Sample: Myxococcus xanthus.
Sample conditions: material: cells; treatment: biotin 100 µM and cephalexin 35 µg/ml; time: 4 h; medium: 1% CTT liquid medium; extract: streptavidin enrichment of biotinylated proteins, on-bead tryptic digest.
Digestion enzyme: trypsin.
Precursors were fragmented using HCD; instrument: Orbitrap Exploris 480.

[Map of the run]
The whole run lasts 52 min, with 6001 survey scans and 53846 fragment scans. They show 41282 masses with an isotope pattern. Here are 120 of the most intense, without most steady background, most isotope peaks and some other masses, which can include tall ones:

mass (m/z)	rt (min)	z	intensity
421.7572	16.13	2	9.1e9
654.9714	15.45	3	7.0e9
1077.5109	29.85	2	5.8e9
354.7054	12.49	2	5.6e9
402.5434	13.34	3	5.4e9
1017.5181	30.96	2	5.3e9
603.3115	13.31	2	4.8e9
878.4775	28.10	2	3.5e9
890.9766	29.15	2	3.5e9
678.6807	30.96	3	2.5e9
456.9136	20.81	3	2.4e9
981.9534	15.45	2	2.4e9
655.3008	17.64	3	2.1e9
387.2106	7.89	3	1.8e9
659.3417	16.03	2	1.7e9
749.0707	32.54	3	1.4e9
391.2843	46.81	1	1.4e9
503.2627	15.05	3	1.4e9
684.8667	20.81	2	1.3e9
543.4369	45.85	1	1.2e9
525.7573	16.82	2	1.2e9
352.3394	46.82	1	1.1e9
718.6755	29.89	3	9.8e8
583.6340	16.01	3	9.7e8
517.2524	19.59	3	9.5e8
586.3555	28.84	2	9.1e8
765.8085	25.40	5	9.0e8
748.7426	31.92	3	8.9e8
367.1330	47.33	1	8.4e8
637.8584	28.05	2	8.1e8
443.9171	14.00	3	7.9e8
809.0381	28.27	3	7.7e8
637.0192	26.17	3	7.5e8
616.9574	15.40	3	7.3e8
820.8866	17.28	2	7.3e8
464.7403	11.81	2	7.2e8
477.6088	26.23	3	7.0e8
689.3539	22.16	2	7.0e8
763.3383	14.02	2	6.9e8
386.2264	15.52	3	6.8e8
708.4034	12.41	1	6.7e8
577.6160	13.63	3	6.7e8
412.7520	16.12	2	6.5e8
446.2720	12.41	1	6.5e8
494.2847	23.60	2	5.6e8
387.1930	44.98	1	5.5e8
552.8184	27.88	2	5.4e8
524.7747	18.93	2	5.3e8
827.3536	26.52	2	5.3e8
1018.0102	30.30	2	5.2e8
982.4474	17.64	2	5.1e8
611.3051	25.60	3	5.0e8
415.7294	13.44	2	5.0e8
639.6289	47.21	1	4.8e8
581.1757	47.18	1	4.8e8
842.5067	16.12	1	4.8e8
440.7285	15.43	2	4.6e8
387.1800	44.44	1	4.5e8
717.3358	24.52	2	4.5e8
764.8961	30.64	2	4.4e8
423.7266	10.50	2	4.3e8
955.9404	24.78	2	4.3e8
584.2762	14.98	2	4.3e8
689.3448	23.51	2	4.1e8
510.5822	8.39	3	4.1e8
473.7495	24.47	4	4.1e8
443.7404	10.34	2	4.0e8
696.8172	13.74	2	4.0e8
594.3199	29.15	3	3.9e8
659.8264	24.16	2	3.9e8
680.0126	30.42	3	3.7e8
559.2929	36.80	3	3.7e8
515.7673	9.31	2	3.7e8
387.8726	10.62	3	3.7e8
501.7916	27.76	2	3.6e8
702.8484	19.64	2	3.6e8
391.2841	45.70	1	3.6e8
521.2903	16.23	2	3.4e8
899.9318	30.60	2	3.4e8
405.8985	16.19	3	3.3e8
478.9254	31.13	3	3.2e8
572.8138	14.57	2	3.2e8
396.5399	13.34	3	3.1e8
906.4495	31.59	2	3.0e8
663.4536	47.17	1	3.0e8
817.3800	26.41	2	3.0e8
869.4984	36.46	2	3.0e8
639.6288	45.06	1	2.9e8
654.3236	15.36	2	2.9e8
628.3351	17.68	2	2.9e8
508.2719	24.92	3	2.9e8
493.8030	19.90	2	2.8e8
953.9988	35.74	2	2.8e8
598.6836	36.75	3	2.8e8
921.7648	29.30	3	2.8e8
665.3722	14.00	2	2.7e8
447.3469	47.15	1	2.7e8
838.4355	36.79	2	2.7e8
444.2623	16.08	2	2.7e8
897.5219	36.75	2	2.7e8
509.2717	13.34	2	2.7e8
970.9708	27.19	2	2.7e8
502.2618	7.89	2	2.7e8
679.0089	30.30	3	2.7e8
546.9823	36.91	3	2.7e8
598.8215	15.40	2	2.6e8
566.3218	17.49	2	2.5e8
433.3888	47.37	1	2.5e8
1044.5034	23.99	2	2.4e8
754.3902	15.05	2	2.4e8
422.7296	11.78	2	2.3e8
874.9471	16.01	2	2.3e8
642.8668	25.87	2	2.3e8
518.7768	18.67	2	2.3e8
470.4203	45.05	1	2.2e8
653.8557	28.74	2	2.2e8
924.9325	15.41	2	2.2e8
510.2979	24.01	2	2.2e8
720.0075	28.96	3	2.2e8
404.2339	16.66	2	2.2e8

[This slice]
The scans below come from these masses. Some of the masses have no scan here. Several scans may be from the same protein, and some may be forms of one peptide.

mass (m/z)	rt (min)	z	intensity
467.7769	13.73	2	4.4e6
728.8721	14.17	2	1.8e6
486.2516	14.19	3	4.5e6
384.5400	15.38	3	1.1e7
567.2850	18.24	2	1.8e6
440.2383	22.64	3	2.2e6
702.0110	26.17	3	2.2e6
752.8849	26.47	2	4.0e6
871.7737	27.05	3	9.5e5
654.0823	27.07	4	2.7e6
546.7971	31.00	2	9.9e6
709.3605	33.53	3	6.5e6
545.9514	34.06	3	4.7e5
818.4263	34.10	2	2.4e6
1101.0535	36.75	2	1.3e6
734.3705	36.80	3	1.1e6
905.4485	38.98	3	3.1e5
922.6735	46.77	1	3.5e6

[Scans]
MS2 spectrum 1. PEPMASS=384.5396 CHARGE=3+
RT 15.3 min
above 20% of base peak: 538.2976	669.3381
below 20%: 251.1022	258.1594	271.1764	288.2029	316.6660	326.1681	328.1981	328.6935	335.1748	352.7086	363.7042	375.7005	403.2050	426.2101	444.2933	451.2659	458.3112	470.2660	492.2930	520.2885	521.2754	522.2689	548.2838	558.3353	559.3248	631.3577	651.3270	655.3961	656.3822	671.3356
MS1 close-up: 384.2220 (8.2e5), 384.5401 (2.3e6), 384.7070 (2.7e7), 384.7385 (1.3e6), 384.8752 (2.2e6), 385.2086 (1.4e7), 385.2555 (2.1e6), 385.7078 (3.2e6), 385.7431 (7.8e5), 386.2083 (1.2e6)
Rank 1: unidentified

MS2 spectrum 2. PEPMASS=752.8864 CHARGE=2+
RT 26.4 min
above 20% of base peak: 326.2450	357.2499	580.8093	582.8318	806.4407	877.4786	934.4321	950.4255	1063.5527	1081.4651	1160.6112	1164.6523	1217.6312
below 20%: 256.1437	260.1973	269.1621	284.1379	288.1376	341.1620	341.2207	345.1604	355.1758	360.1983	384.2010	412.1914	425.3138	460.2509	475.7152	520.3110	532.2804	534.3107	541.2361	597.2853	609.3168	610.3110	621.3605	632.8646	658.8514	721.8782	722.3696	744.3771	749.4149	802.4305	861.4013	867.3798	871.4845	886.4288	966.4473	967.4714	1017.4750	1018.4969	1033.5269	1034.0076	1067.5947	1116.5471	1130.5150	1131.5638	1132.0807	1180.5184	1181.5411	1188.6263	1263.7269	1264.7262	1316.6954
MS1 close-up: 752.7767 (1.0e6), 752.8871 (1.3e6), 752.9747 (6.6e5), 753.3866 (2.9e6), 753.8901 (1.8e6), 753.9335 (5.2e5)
Rank 1: GMVGPWAGQTYPLK (99%)
Protein: FHA domain-containing protein (HNV28_29320, A0A7Y4MU93)
What each peak is: 256.1437 -> int. PW-CO, 260.1973 -> y2, 284.1379 -> int. PW, 288.1376 -> b3, 341.1620 -> int. GPW, 345.1604 -> b4, 355.1758 -> int. PWA, 357.2499 -> y3, 520.3110 -> y4, 532.2804 -> y9^2, 580.8093 -> y10^2, 609.3168 -> y11^2, 621.3605 -> y5, 658.8514 -> y12^2, 744.3771 -> parent-NH3^2, 749.4149 -> y6, 806.4407 -> y7, 867.3798 -> b9-NH3, 877.4786 -> y8, 1063.5527 -> y9, 1130.5150 -> b11-H2O, 1160.6112 -> y10, 1217.6312 -> y11, 1316.6954 -> y12
Probably mixed in: LVLVMPESM(ox)SVER (2+), giving 326.2450 -> b3, 425.3138 -> b4, 950.4255 -> y8, 1081.4651 -> y9

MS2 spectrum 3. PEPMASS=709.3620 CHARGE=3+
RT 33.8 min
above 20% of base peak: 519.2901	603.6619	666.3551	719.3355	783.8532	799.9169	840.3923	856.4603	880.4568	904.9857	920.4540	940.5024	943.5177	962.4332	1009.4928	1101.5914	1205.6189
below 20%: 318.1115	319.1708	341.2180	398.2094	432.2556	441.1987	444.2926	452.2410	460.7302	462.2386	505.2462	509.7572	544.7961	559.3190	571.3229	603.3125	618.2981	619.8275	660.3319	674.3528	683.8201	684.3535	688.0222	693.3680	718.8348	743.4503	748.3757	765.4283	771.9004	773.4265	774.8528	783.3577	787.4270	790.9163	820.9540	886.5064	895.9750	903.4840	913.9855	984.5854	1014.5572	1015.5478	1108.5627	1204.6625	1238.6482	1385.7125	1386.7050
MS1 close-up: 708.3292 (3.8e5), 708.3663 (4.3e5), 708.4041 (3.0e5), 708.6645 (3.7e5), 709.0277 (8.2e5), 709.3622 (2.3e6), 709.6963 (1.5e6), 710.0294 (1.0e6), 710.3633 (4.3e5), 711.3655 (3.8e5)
Rank 1: DMAPLGGVFHSAGVLDDGVLR (99%)
Protein: Non-ribosomal peptide synthase/polyketide synthase (MXAN_4299, Q1D4E9)
What each peak is: 318.1115 -> b3, 341.2180 -> int. AGVL, 444.2926 -> y4, 559.3190 -> y5, 571.3229 -> int. PLGGVF, 603.6619 -> y18^3, 619.8275 -> y12^2, 674.3528 -> y6, 684.3535 -> y13-H2O^2, 693.3680 -> y13^2, 787.4270 -> y7, 790.9163 -> y16-H2O^2, 799.9169 -> y16^2, 856.4603 -> y17^2, 886.5064 -> y8, 895.9750 -> y18-H2O^2, 904.9857 -> y18^2, 940.5024 -> y19^2, 943.5177 -> y9, 1014.5572 -> y10, 1101.5914 -> y11, 1238.6482 -> y12, 1385.7125 -> y13, 1386.7050 -> y13 iso1

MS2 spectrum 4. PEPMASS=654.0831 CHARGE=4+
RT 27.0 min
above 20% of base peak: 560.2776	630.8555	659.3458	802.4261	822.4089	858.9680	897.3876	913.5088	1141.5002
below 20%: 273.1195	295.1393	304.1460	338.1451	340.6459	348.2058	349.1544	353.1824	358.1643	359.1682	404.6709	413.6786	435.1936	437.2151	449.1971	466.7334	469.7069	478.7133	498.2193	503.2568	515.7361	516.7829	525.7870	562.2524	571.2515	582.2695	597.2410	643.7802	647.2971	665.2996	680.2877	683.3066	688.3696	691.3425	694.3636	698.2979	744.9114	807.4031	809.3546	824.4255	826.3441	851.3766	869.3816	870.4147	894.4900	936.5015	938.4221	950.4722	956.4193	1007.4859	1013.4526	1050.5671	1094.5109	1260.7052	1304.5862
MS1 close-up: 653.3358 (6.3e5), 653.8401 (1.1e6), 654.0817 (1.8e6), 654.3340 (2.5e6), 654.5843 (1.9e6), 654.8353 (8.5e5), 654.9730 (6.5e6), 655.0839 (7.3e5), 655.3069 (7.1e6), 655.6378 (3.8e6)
Rank 1: AHEVC(cam)TQALDLDPIHPEANTLIR (99%)
Protein: FHA domain-containing protein (HNV28_29320, A0A7Y4MU93)
What each peak is: 338.1451 -> b3, 340.6459 -> b6-H2O^2, 404.6709 -> b7-H2O^2, 413.6786 -> b7^2, 437.2151 -> b4, 449.1971 -> b8^2, 516.7829 -> y9-H2O^2, 525.7870 -> y9^2, 597.2410 -> b5, 630.8555 -> y11^2, 680.2877 -> b6-H2O, 688.3696 -> y12^2, 698.2979 -> b6, 744.9114 -> y13^2, 802.4261 -> y14^2, 826.3441 -> b7, 858.9680 -> y15^2, 894.4900 -> y16^2, 897.3876 -> b8, 913.5088 -> y8, 1050.5671 -> y9, 1260.7052 -> y11
Probably mixed in: NAHSATTWSGQYVGGAEAR (3+), giving 503.2568 -> y5, 560.2776 -> y6, 659.3458 -> y7, 683.3066 -> b7, 822.4089 -> y8, 950.4722 -> y9, 956.4193 -> b9, 1007.4859 -> y10, 1141.5002 -> b11

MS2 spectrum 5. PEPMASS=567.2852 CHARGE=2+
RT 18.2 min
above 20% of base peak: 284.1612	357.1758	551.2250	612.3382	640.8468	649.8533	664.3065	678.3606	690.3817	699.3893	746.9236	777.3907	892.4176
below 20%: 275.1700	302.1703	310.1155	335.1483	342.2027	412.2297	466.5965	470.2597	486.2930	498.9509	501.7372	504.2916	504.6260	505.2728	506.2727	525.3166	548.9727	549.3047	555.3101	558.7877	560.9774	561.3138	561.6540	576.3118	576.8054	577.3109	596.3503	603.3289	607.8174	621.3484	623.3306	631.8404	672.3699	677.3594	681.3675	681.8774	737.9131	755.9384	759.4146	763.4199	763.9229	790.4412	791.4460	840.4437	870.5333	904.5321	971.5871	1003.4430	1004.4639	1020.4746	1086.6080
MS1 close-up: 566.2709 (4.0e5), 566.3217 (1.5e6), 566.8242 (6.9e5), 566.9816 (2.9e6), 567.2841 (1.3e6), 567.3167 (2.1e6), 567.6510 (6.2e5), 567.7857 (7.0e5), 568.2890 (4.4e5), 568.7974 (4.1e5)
Rank 1: IQDLLSEC(cam)R (99%)
Protein: FHA domain-containing protein (HNV28_29320, A0A7Y4MU93)
What each peak is: 335.1483 -> y2, 357.1758 -> b3, 470.2597 -> b4, 501.7372 -> y8-H2O^2, 551.2250 -> y4, 664.3065 -> y5, 777.3907 -> y6, 892.4176 -> y7, 1003.4430 -> y8-NH3, 1020.4746 -> y8
Probably mixed in: VELLTAGTTAR (2+), giving 342.2027 -> b3, 505.2728 -> y5, 576.3118 -> y6, 677.3594 -> y7, 790.4412 -> y8

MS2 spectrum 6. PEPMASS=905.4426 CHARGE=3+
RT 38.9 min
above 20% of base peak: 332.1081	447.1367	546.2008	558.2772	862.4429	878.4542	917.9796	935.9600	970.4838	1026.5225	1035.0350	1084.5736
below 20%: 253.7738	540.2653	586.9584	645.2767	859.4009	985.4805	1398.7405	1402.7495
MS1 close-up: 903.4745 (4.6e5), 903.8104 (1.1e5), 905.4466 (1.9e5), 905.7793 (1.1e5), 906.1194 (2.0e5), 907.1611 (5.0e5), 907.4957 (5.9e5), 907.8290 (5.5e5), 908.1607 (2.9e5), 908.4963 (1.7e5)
Rank 1: DSDEVVVVDPAWDVDAIAEAVKADGK as its M+1 isotope (60%)
Protein: Metallo-beta-lactamase family protein (MXAN_2490, Q1D9G4), if the peptide is right
What each peak is: 332.1081 -> int. SDE, 447.1367 -> b4, 546.2008 -> b5, 645.2767 -> b6, 878.4542 -> y17^2, 935.9600 -> y18^2, 985.4805 -> y19^2, 1026.5225 -> y20-NH3^2, 1035.0350 -> y20^2, 1084.5736 -> y21^2

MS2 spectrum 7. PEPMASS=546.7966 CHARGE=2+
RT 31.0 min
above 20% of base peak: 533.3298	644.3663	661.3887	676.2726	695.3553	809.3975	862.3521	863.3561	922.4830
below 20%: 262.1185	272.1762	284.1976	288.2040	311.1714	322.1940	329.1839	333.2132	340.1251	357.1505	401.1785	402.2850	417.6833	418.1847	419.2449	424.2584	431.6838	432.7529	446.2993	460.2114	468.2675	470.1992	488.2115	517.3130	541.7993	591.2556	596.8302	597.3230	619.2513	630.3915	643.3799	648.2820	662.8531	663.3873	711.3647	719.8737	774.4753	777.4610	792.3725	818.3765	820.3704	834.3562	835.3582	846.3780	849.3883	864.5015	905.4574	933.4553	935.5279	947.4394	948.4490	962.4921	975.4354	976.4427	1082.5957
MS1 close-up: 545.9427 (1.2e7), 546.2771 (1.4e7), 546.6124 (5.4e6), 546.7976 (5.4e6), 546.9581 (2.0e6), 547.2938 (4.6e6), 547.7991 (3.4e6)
Rank 1: GIINFEMLR (99%)
Protein: Inorganic phosphate transporter (BHS09_10825, A0AAE6FYQ5)
What each peak is: 284.1976 -> b3, 288.2040 -> y2, 419.2449 -> y3, 695.3553 -> y5, 792.3725 -> y6-NH3, 809.3975 -> y6, 905.4574 -> y7-NH3, 922.4830 -> y7
Probably mixed in: RDESMGWLQSIVSK (3+), giving 333.2132 -> y3, 401.1785 -> b3, 446.2993 -> y4, 488.2115 -> b4, 533.3298 -> y5, 619.2513 -> b5, 661.3887 -> y6, 676.2726 -> b6, 774.4753 -> y7, 862.3521 -> b7, 975.4354 -> b8

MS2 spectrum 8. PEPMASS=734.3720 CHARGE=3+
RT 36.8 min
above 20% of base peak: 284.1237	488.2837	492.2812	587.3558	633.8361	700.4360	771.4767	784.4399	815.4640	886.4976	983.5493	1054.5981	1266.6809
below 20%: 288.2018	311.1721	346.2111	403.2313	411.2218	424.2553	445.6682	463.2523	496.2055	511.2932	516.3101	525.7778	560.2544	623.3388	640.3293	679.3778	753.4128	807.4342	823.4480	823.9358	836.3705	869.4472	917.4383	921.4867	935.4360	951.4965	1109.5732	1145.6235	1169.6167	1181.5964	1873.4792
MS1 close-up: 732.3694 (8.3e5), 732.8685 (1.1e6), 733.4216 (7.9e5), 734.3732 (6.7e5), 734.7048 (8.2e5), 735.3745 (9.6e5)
Rank 1: IDETTFEVPDAPDALVEALR (99%)
Protein: Non-ribosomal peptide synthase/polyketide synthase (MXAN_4299, Q1D4E9)
What each peak is: 284.1237 -> int. PDA, 288.2018 -> y2, 488.2837 -> y4, 492.2812 -> y9^2, 496.2055 -> int. PDAPD, 560.2544 -> b5, 587.3558 -> y5, 633.8361 -> y12^2, 700.4360 -> y6, 771.4767 -> y7, 836.3705 -> b7, 886.4976 -> y8, 917.4383 -> b8-H2O, 935.4360 -> b8, 983.5493 -> y9, 1054.5981 -> y10, 1169.6167 -> y11, 1266.6809 -> y12

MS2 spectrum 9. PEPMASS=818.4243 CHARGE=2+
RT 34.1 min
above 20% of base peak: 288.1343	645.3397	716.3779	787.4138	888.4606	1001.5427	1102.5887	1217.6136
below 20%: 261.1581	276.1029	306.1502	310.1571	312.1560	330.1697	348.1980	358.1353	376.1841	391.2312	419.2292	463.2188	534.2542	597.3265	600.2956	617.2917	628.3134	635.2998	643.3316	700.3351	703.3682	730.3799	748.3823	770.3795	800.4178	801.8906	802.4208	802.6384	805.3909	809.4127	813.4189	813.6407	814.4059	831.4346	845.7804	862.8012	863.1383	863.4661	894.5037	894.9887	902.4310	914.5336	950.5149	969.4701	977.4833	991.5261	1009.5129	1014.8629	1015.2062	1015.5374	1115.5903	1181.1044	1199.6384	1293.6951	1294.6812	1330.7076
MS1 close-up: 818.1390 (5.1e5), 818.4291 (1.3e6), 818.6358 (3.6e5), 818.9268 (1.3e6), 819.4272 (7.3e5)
Rank 1: ASFLDTLTAAPIEMR (99%)
Protein: Non-ribosomal peptide synthase/polyketide synthase (MXAN_4299, Q1D4E9)
What each peak is: 261.1581 -> int. FL, 288.1343 -> b3-H2O, 306.1502 -> b3, 376.1841 -> int. FLD, 391.2312 -> a4, 419.2292 -> b4, 463.2188 -> int. SFLD, 534.2542 -> b5, 617.2917 -> b6-H2O, 628.3134 -> y5-NH3, 635.2998 -> b6, 645.3397 -> y5, 716.3779 -> y6, 730.3799 -> b7-H2O, 748.3823 -> b7, 770.3795 -> y7-NH3, 787.4138 -> y7, 809.4127 -> parent-H2O^2, 831.4346 -> b8-H2O, 888.4606 -> y8, 991.5261 -> b10, 1001.5427 -> y9, 1102.5887 -> y10, 1217.6136 -> y11, 1330.7076 -> b13

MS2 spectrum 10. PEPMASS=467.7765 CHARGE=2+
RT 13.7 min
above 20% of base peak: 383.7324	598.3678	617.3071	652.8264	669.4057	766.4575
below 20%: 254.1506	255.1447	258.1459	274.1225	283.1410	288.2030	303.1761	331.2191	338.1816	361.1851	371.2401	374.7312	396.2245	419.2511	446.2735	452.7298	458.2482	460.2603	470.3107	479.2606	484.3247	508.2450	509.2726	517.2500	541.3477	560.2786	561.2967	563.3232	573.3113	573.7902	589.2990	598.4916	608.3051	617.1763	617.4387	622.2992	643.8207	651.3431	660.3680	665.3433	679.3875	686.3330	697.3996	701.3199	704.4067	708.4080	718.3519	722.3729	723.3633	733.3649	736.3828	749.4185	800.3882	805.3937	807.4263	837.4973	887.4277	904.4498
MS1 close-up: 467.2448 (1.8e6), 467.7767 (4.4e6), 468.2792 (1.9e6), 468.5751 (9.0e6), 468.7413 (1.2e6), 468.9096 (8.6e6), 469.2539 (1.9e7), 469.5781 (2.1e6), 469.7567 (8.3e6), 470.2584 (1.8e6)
Rank 1: PAPAGGPVLR (99%)
Protein: FHA domain-containing protein (HNV28_29320, A0A7Y4MU93)
What each peak is: 254.1506 -> int. GPV, 283.1410 -> int. PAGG, 288.2030 -> y2, 383.7324 -> y8^2, 419.2511 -> y9^2, 479.2606 -> int. PAGGPV, 484.3247 -> y4, 541.3477 -> y5, 598.3678 -> y6, 669.4057 -> y7, 766.4575 -> y8, 837.4973 -> y9

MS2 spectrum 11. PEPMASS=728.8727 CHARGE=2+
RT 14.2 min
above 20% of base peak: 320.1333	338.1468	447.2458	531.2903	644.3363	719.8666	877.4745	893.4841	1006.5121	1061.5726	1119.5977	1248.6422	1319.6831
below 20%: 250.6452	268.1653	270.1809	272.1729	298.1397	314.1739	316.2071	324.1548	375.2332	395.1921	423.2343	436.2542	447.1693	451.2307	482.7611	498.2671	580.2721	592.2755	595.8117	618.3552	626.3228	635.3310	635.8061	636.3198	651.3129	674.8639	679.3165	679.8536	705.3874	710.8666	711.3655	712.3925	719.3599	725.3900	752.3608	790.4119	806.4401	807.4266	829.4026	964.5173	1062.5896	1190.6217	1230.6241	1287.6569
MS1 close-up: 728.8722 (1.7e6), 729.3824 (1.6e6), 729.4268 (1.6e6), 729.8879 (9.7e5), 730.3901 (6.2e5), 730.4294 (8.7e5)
Rank 1: HAELEATSSGVTVR (99%)
Protein: FHA domain-containing protein (HNV28_29320, A0A7Y4MU93)
What each peak is: 320.1333 -> b3-H2O, 338.1468 -> b3, 375.2332 -> y3, 423.2343 -> a4, 451.2307 -> b4, 580.2721 -> b5, 592.2755 -> b12^2, 618.3552 -> y6, 651.3129 -> b6, 705.3874 -> y7, 719.8666 -> parent-H2O^2, 752.3608 -> b7, 806.4401 -> y8, 877.4745 -> y9, 1006.5121 -> y10, 1119.5977 -> y11, 1230.6241 -> y12-H2O, 1248.6422 -> y12, 1319.6831 -> y13

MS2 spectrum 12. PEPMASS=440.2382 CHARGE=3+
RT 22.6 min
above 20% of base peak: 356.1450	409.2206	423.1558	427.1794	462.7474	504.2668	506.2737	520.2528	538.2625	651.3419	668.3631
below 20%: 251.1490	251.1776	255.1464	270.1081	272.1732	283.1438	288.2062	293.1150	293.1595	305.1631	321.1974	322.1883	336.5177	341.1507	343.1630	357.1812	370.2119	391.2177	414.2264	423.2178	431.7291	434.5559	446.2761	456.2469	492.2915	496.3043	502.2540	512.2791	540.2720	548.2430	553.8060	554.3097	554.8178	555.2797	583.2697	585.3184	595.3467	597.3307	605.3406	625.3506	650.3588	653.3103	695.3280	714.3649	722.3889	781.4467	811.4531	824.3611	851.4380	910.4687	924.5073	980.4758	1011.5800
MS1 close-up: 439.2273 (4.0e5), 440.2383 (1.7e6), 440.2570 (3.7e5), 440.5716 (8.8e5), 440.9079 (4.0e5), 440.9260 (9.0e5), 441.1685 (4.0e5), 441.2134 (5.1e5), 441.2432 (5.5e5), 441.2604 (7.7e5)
Rank 1: LKPEEALESFR (99%)
Protein: FHA domain-containing protein (HNV28_29320, A0A7Y4MU93)
What each peak is: 305.1631 -> y2-NH3, 322.1883 -> y2, 356.1450 -> int. PEE, 409.2206 -> y3, 434.5559 -> parent-NH3^3, 520.2528 -> y4-H2O, 538.2625 -> y4, 540.2720 -> int. PEEAL, 597.3307 -> b5, 650.3588 -> b6-H2O, 651.3419 -> y5, 668.3631 -> b6, 722.3889 -> y6, 781.4467 -> b7, 851.4380 -> y7, 980.4758 -> y8

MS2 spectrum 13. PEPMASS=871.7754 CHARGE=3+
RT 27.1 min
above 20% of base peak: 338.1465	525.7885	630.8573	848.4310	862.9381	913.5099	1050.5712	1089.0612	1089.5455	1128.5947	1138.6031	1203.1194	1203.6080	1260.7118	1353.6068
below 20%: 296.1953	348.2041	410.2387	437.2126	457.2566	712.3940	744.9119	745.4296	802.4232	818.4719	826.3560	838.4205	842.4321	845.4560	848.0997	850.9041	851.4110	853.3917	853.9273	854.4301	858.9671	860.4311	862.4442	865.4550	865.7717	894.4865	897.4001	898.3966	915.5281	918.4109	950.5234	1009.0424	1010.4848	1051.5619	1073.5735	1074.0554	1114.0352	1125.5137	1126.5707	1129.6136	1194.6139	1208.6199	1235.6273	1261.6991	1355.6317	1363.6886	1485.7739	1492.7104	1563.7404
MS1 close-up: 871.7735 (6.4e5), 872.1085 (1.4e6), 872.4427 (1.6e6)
The same neutral mass as scan 4, in a different charge state and at about the same time. Recurring here: that scan's y9, y9^2, y11, y11^2, y13^2, y14^2, y15^2 and y16^2.
Rank 1: AHEVC(cam)TQALDLDPIHPEANTLIR (99%)
Protein: FHA domain-containing protein (HNV28_29320, A0A7Y4MU93)
What each peak is: 338.1465 -> b3, 348.2041 -> int. PIH, 437.2126 -> b4, 457.2566 -> y8^2, 525.7885 -> y9^2, 630.8573 -> y11^2, 744.9119 -> y13^2, 802.4232 -> y14^2, 826.3560 -> b7, 848.0997 -> y22^3, 848.4310 -> y22^3 iso1, 850.9041 -> b15^2, 851.4110 -> b15^2 iso1, 858.9671 -> y15^2, 865.7717 -> parent-H2O^3, 894.4865 -> y16^2, 897.4001 -> b8, 913.5099 -> y8, 1009.0424 -> y18^2, 1010.4848 -> b9, 1050.5712 -> y9, 1089.0612 -> y19^2, 1125.5137 -> b10, 1138.6031 -> y20^2, 1194.6139 -> y21-NH3^2, 1203.1194 -> y21^2, 1260.7118 -> y11, 1353.6068 -> b12, 1563.7404 -> b14

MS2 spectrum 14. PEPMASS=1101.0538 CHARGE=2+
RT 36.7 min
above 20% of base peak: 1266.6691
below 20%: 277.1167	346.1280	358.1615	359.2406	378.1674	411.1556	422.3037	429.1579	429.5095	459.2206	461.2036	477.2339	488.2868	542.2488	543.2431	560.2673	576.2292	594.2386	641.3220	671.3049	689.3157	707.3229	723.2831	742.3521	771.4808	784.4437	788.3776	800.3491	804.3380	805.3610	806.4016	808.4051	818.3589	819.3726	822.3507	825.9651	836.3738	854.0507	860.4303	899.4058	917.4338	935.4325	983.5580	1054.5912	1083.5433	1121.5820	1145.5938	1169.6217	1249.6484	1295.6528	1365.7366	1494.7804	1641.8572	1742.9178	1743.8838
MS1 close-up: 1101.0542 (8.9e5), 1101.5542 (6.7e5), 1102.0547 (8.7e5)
Same neutral mass as scan 8, in a different charge state and at about the same time. The peaks in common include scan 8's b7, b8, y4, y7, y9, y10, y11 and y12.
Rank 1: IDETTFEVPDAPDALVEALR (99%)
Protein: Non-ribosomal peptide synthase/polyketide synthase (MXAN_4299, Q1D4E9)
What each peak is: 277.1167 -> int. FE, 346.1280 -> int. DET, 358.1615 -> b3, 359.2406 -> y3, 378.1674 -> int. TFE, 477.2339 -> int. TFEV, 488.2868 -> y4, 542.2488 -> b5-H2O, 560.2673 -> b5, 689.3157 -> b6-H2O, 707.3229 -> b6, 771.4808 -> y7, 818.3589 -> b7-H2O, 836.3738 -> b7, 917.4338 -> b8-H2O, 935.4325 -> b8, 983.5580 -> y9, 1054.5912 -> y10, 1169.6217 -> y11, 1249.6484 -> y12-NH3, 1266.6691 -> y12, 1365.7366 -> y13, 1494.7804 -> y14, 1641.8572 -> y15, 1742.9178 -> y16

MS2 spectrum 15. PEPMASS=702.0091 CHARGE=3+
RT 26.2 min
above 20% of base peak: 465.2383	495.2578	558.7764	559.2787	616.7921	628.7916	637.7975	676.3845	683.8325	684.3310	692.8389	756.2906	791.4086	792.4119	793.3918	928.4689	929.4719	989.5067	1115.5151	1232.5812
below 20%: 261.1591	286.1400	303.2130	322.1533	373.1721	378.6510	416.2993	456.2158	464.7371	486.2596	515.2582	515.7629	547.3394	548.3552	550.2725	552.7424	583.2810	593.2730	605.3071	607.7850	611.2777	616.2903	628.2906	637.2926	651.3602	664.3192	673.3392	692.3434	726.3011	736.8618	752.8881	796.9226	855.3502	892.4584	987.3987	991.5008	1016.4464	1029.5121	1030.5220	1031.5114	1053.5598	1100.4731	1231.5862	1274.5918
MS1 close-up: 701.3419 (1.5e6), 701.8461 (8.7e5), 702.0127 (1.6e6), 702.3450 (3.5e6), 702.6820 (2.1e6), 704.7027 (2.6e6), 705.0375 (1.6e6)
Rank 1: LFPGHDYADVPVTSMEAVR (90%)
Protein: Metallo-beta-lactamase family protein (MXAN_2490, Q1D9G4)
What each peak is: 261.1591 -> b2, 495.2578 -> y9^2, 605.3071 -> y5, 664.3192 -> y18^3, 692.3434 -> y6, 793.3918 -> y7, 892.4584 -> y8, 989.5067 -> y9, 1016.4464 -> b9, 1115.5151 -> b10

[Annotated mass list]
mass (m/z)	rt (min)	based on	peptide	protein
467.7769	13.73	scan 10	PAPAGGPVLR	FHA domain-containing protein (A0A7Y4MU93)
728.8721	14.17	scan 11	HAELEATSSGVTVR	FHA domain-containing protein (A0A7Y4MU93)
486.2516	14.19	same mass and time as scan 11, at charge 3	HAELEATSSGVTVR	FHA domain-containing protein (A0A7Y4MU93)
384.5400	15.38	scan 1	not assigned	-
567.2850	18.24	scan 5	IQDLLSEC(cam)R	FHA domain-containing protein (A0A7Y4MU93)
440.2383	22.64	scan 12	LKPEEALESFR	FHA domain-containing protein (A0A7Y4MU93)
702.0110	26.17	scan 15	LFPGHDYADVPVTSMEAVR	Metallo-beta-lactamase family protein (Q1D9G4)
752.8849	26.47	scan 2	GMVGPWAGQTYPLK	FHA domain-containing protein (A0A7Y4MU93)
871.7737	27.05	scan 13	AHEVC(cam)TQALDLDPIHPEANTLIR	FHA domain-containing protein (A0A7Y4MU93)
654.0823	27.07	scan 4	AHEVC(cam)TQALDLDPIHPEANTLIR	FHA domain-containing protein (A0A7Y4MU93)
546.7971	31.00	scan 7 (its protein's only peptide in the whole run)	GIINFEMLR	Inorganic phosphate transporter (A0AAE6FYQ5) (rests on one peptide)
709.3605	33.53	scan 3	DMAPLGGVFHSAGVLDDGVLR	Non-ribosomal peptide synthase/polyketide synthase (Q1D4E9)
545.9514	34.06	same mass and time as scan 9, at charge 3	ASFLDTLTAAPIEMR	Non-ribosomal peptide synthase/polyketide synthase (Q1D4E9)
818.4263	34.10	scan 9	ASFLDTLTAAPIEMR	Non-ribosomal peptide synthase/polyketide synthase (Q1D4E9)
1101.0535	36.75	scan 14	IDETTFEVPDAPDALVEALR	Non-ribosomal peptide synthase/polyketide synthase (Q1D4E9)
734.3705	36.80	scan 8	IDETTFEVPDAPDALVEALR	Non-ribosomal peptide synthase/polyketide synthase (Q1D4E9)
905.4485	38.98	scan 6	DSDEVVVVDPAWDVDAIAEAVKADGK as its M+1 isotope (uncertain)	Metallo-beta-lactamase family protein (Q1D9G4), if the peptide is right
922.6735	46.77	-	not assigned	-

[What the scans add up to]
- Scans 2, 4, 5, 10, 11, 12 and 13: 6 peptides of FHA domain-containing protein (HNV28_29320, A0A7Y4MU93). These scans cover residues 168-191, 215-228, 337-345, 360-382 and 404-414 of its 740 residues.
- Scans 3, 8, 9 and 14: 3 peptides of Non-ribosomal peptide synthase/polyketide synthase (MXAN_4299, Q1D4E9). These scans cover residues 2403-2422, 2662-2682 and 2839-2853 of its 2973 residues.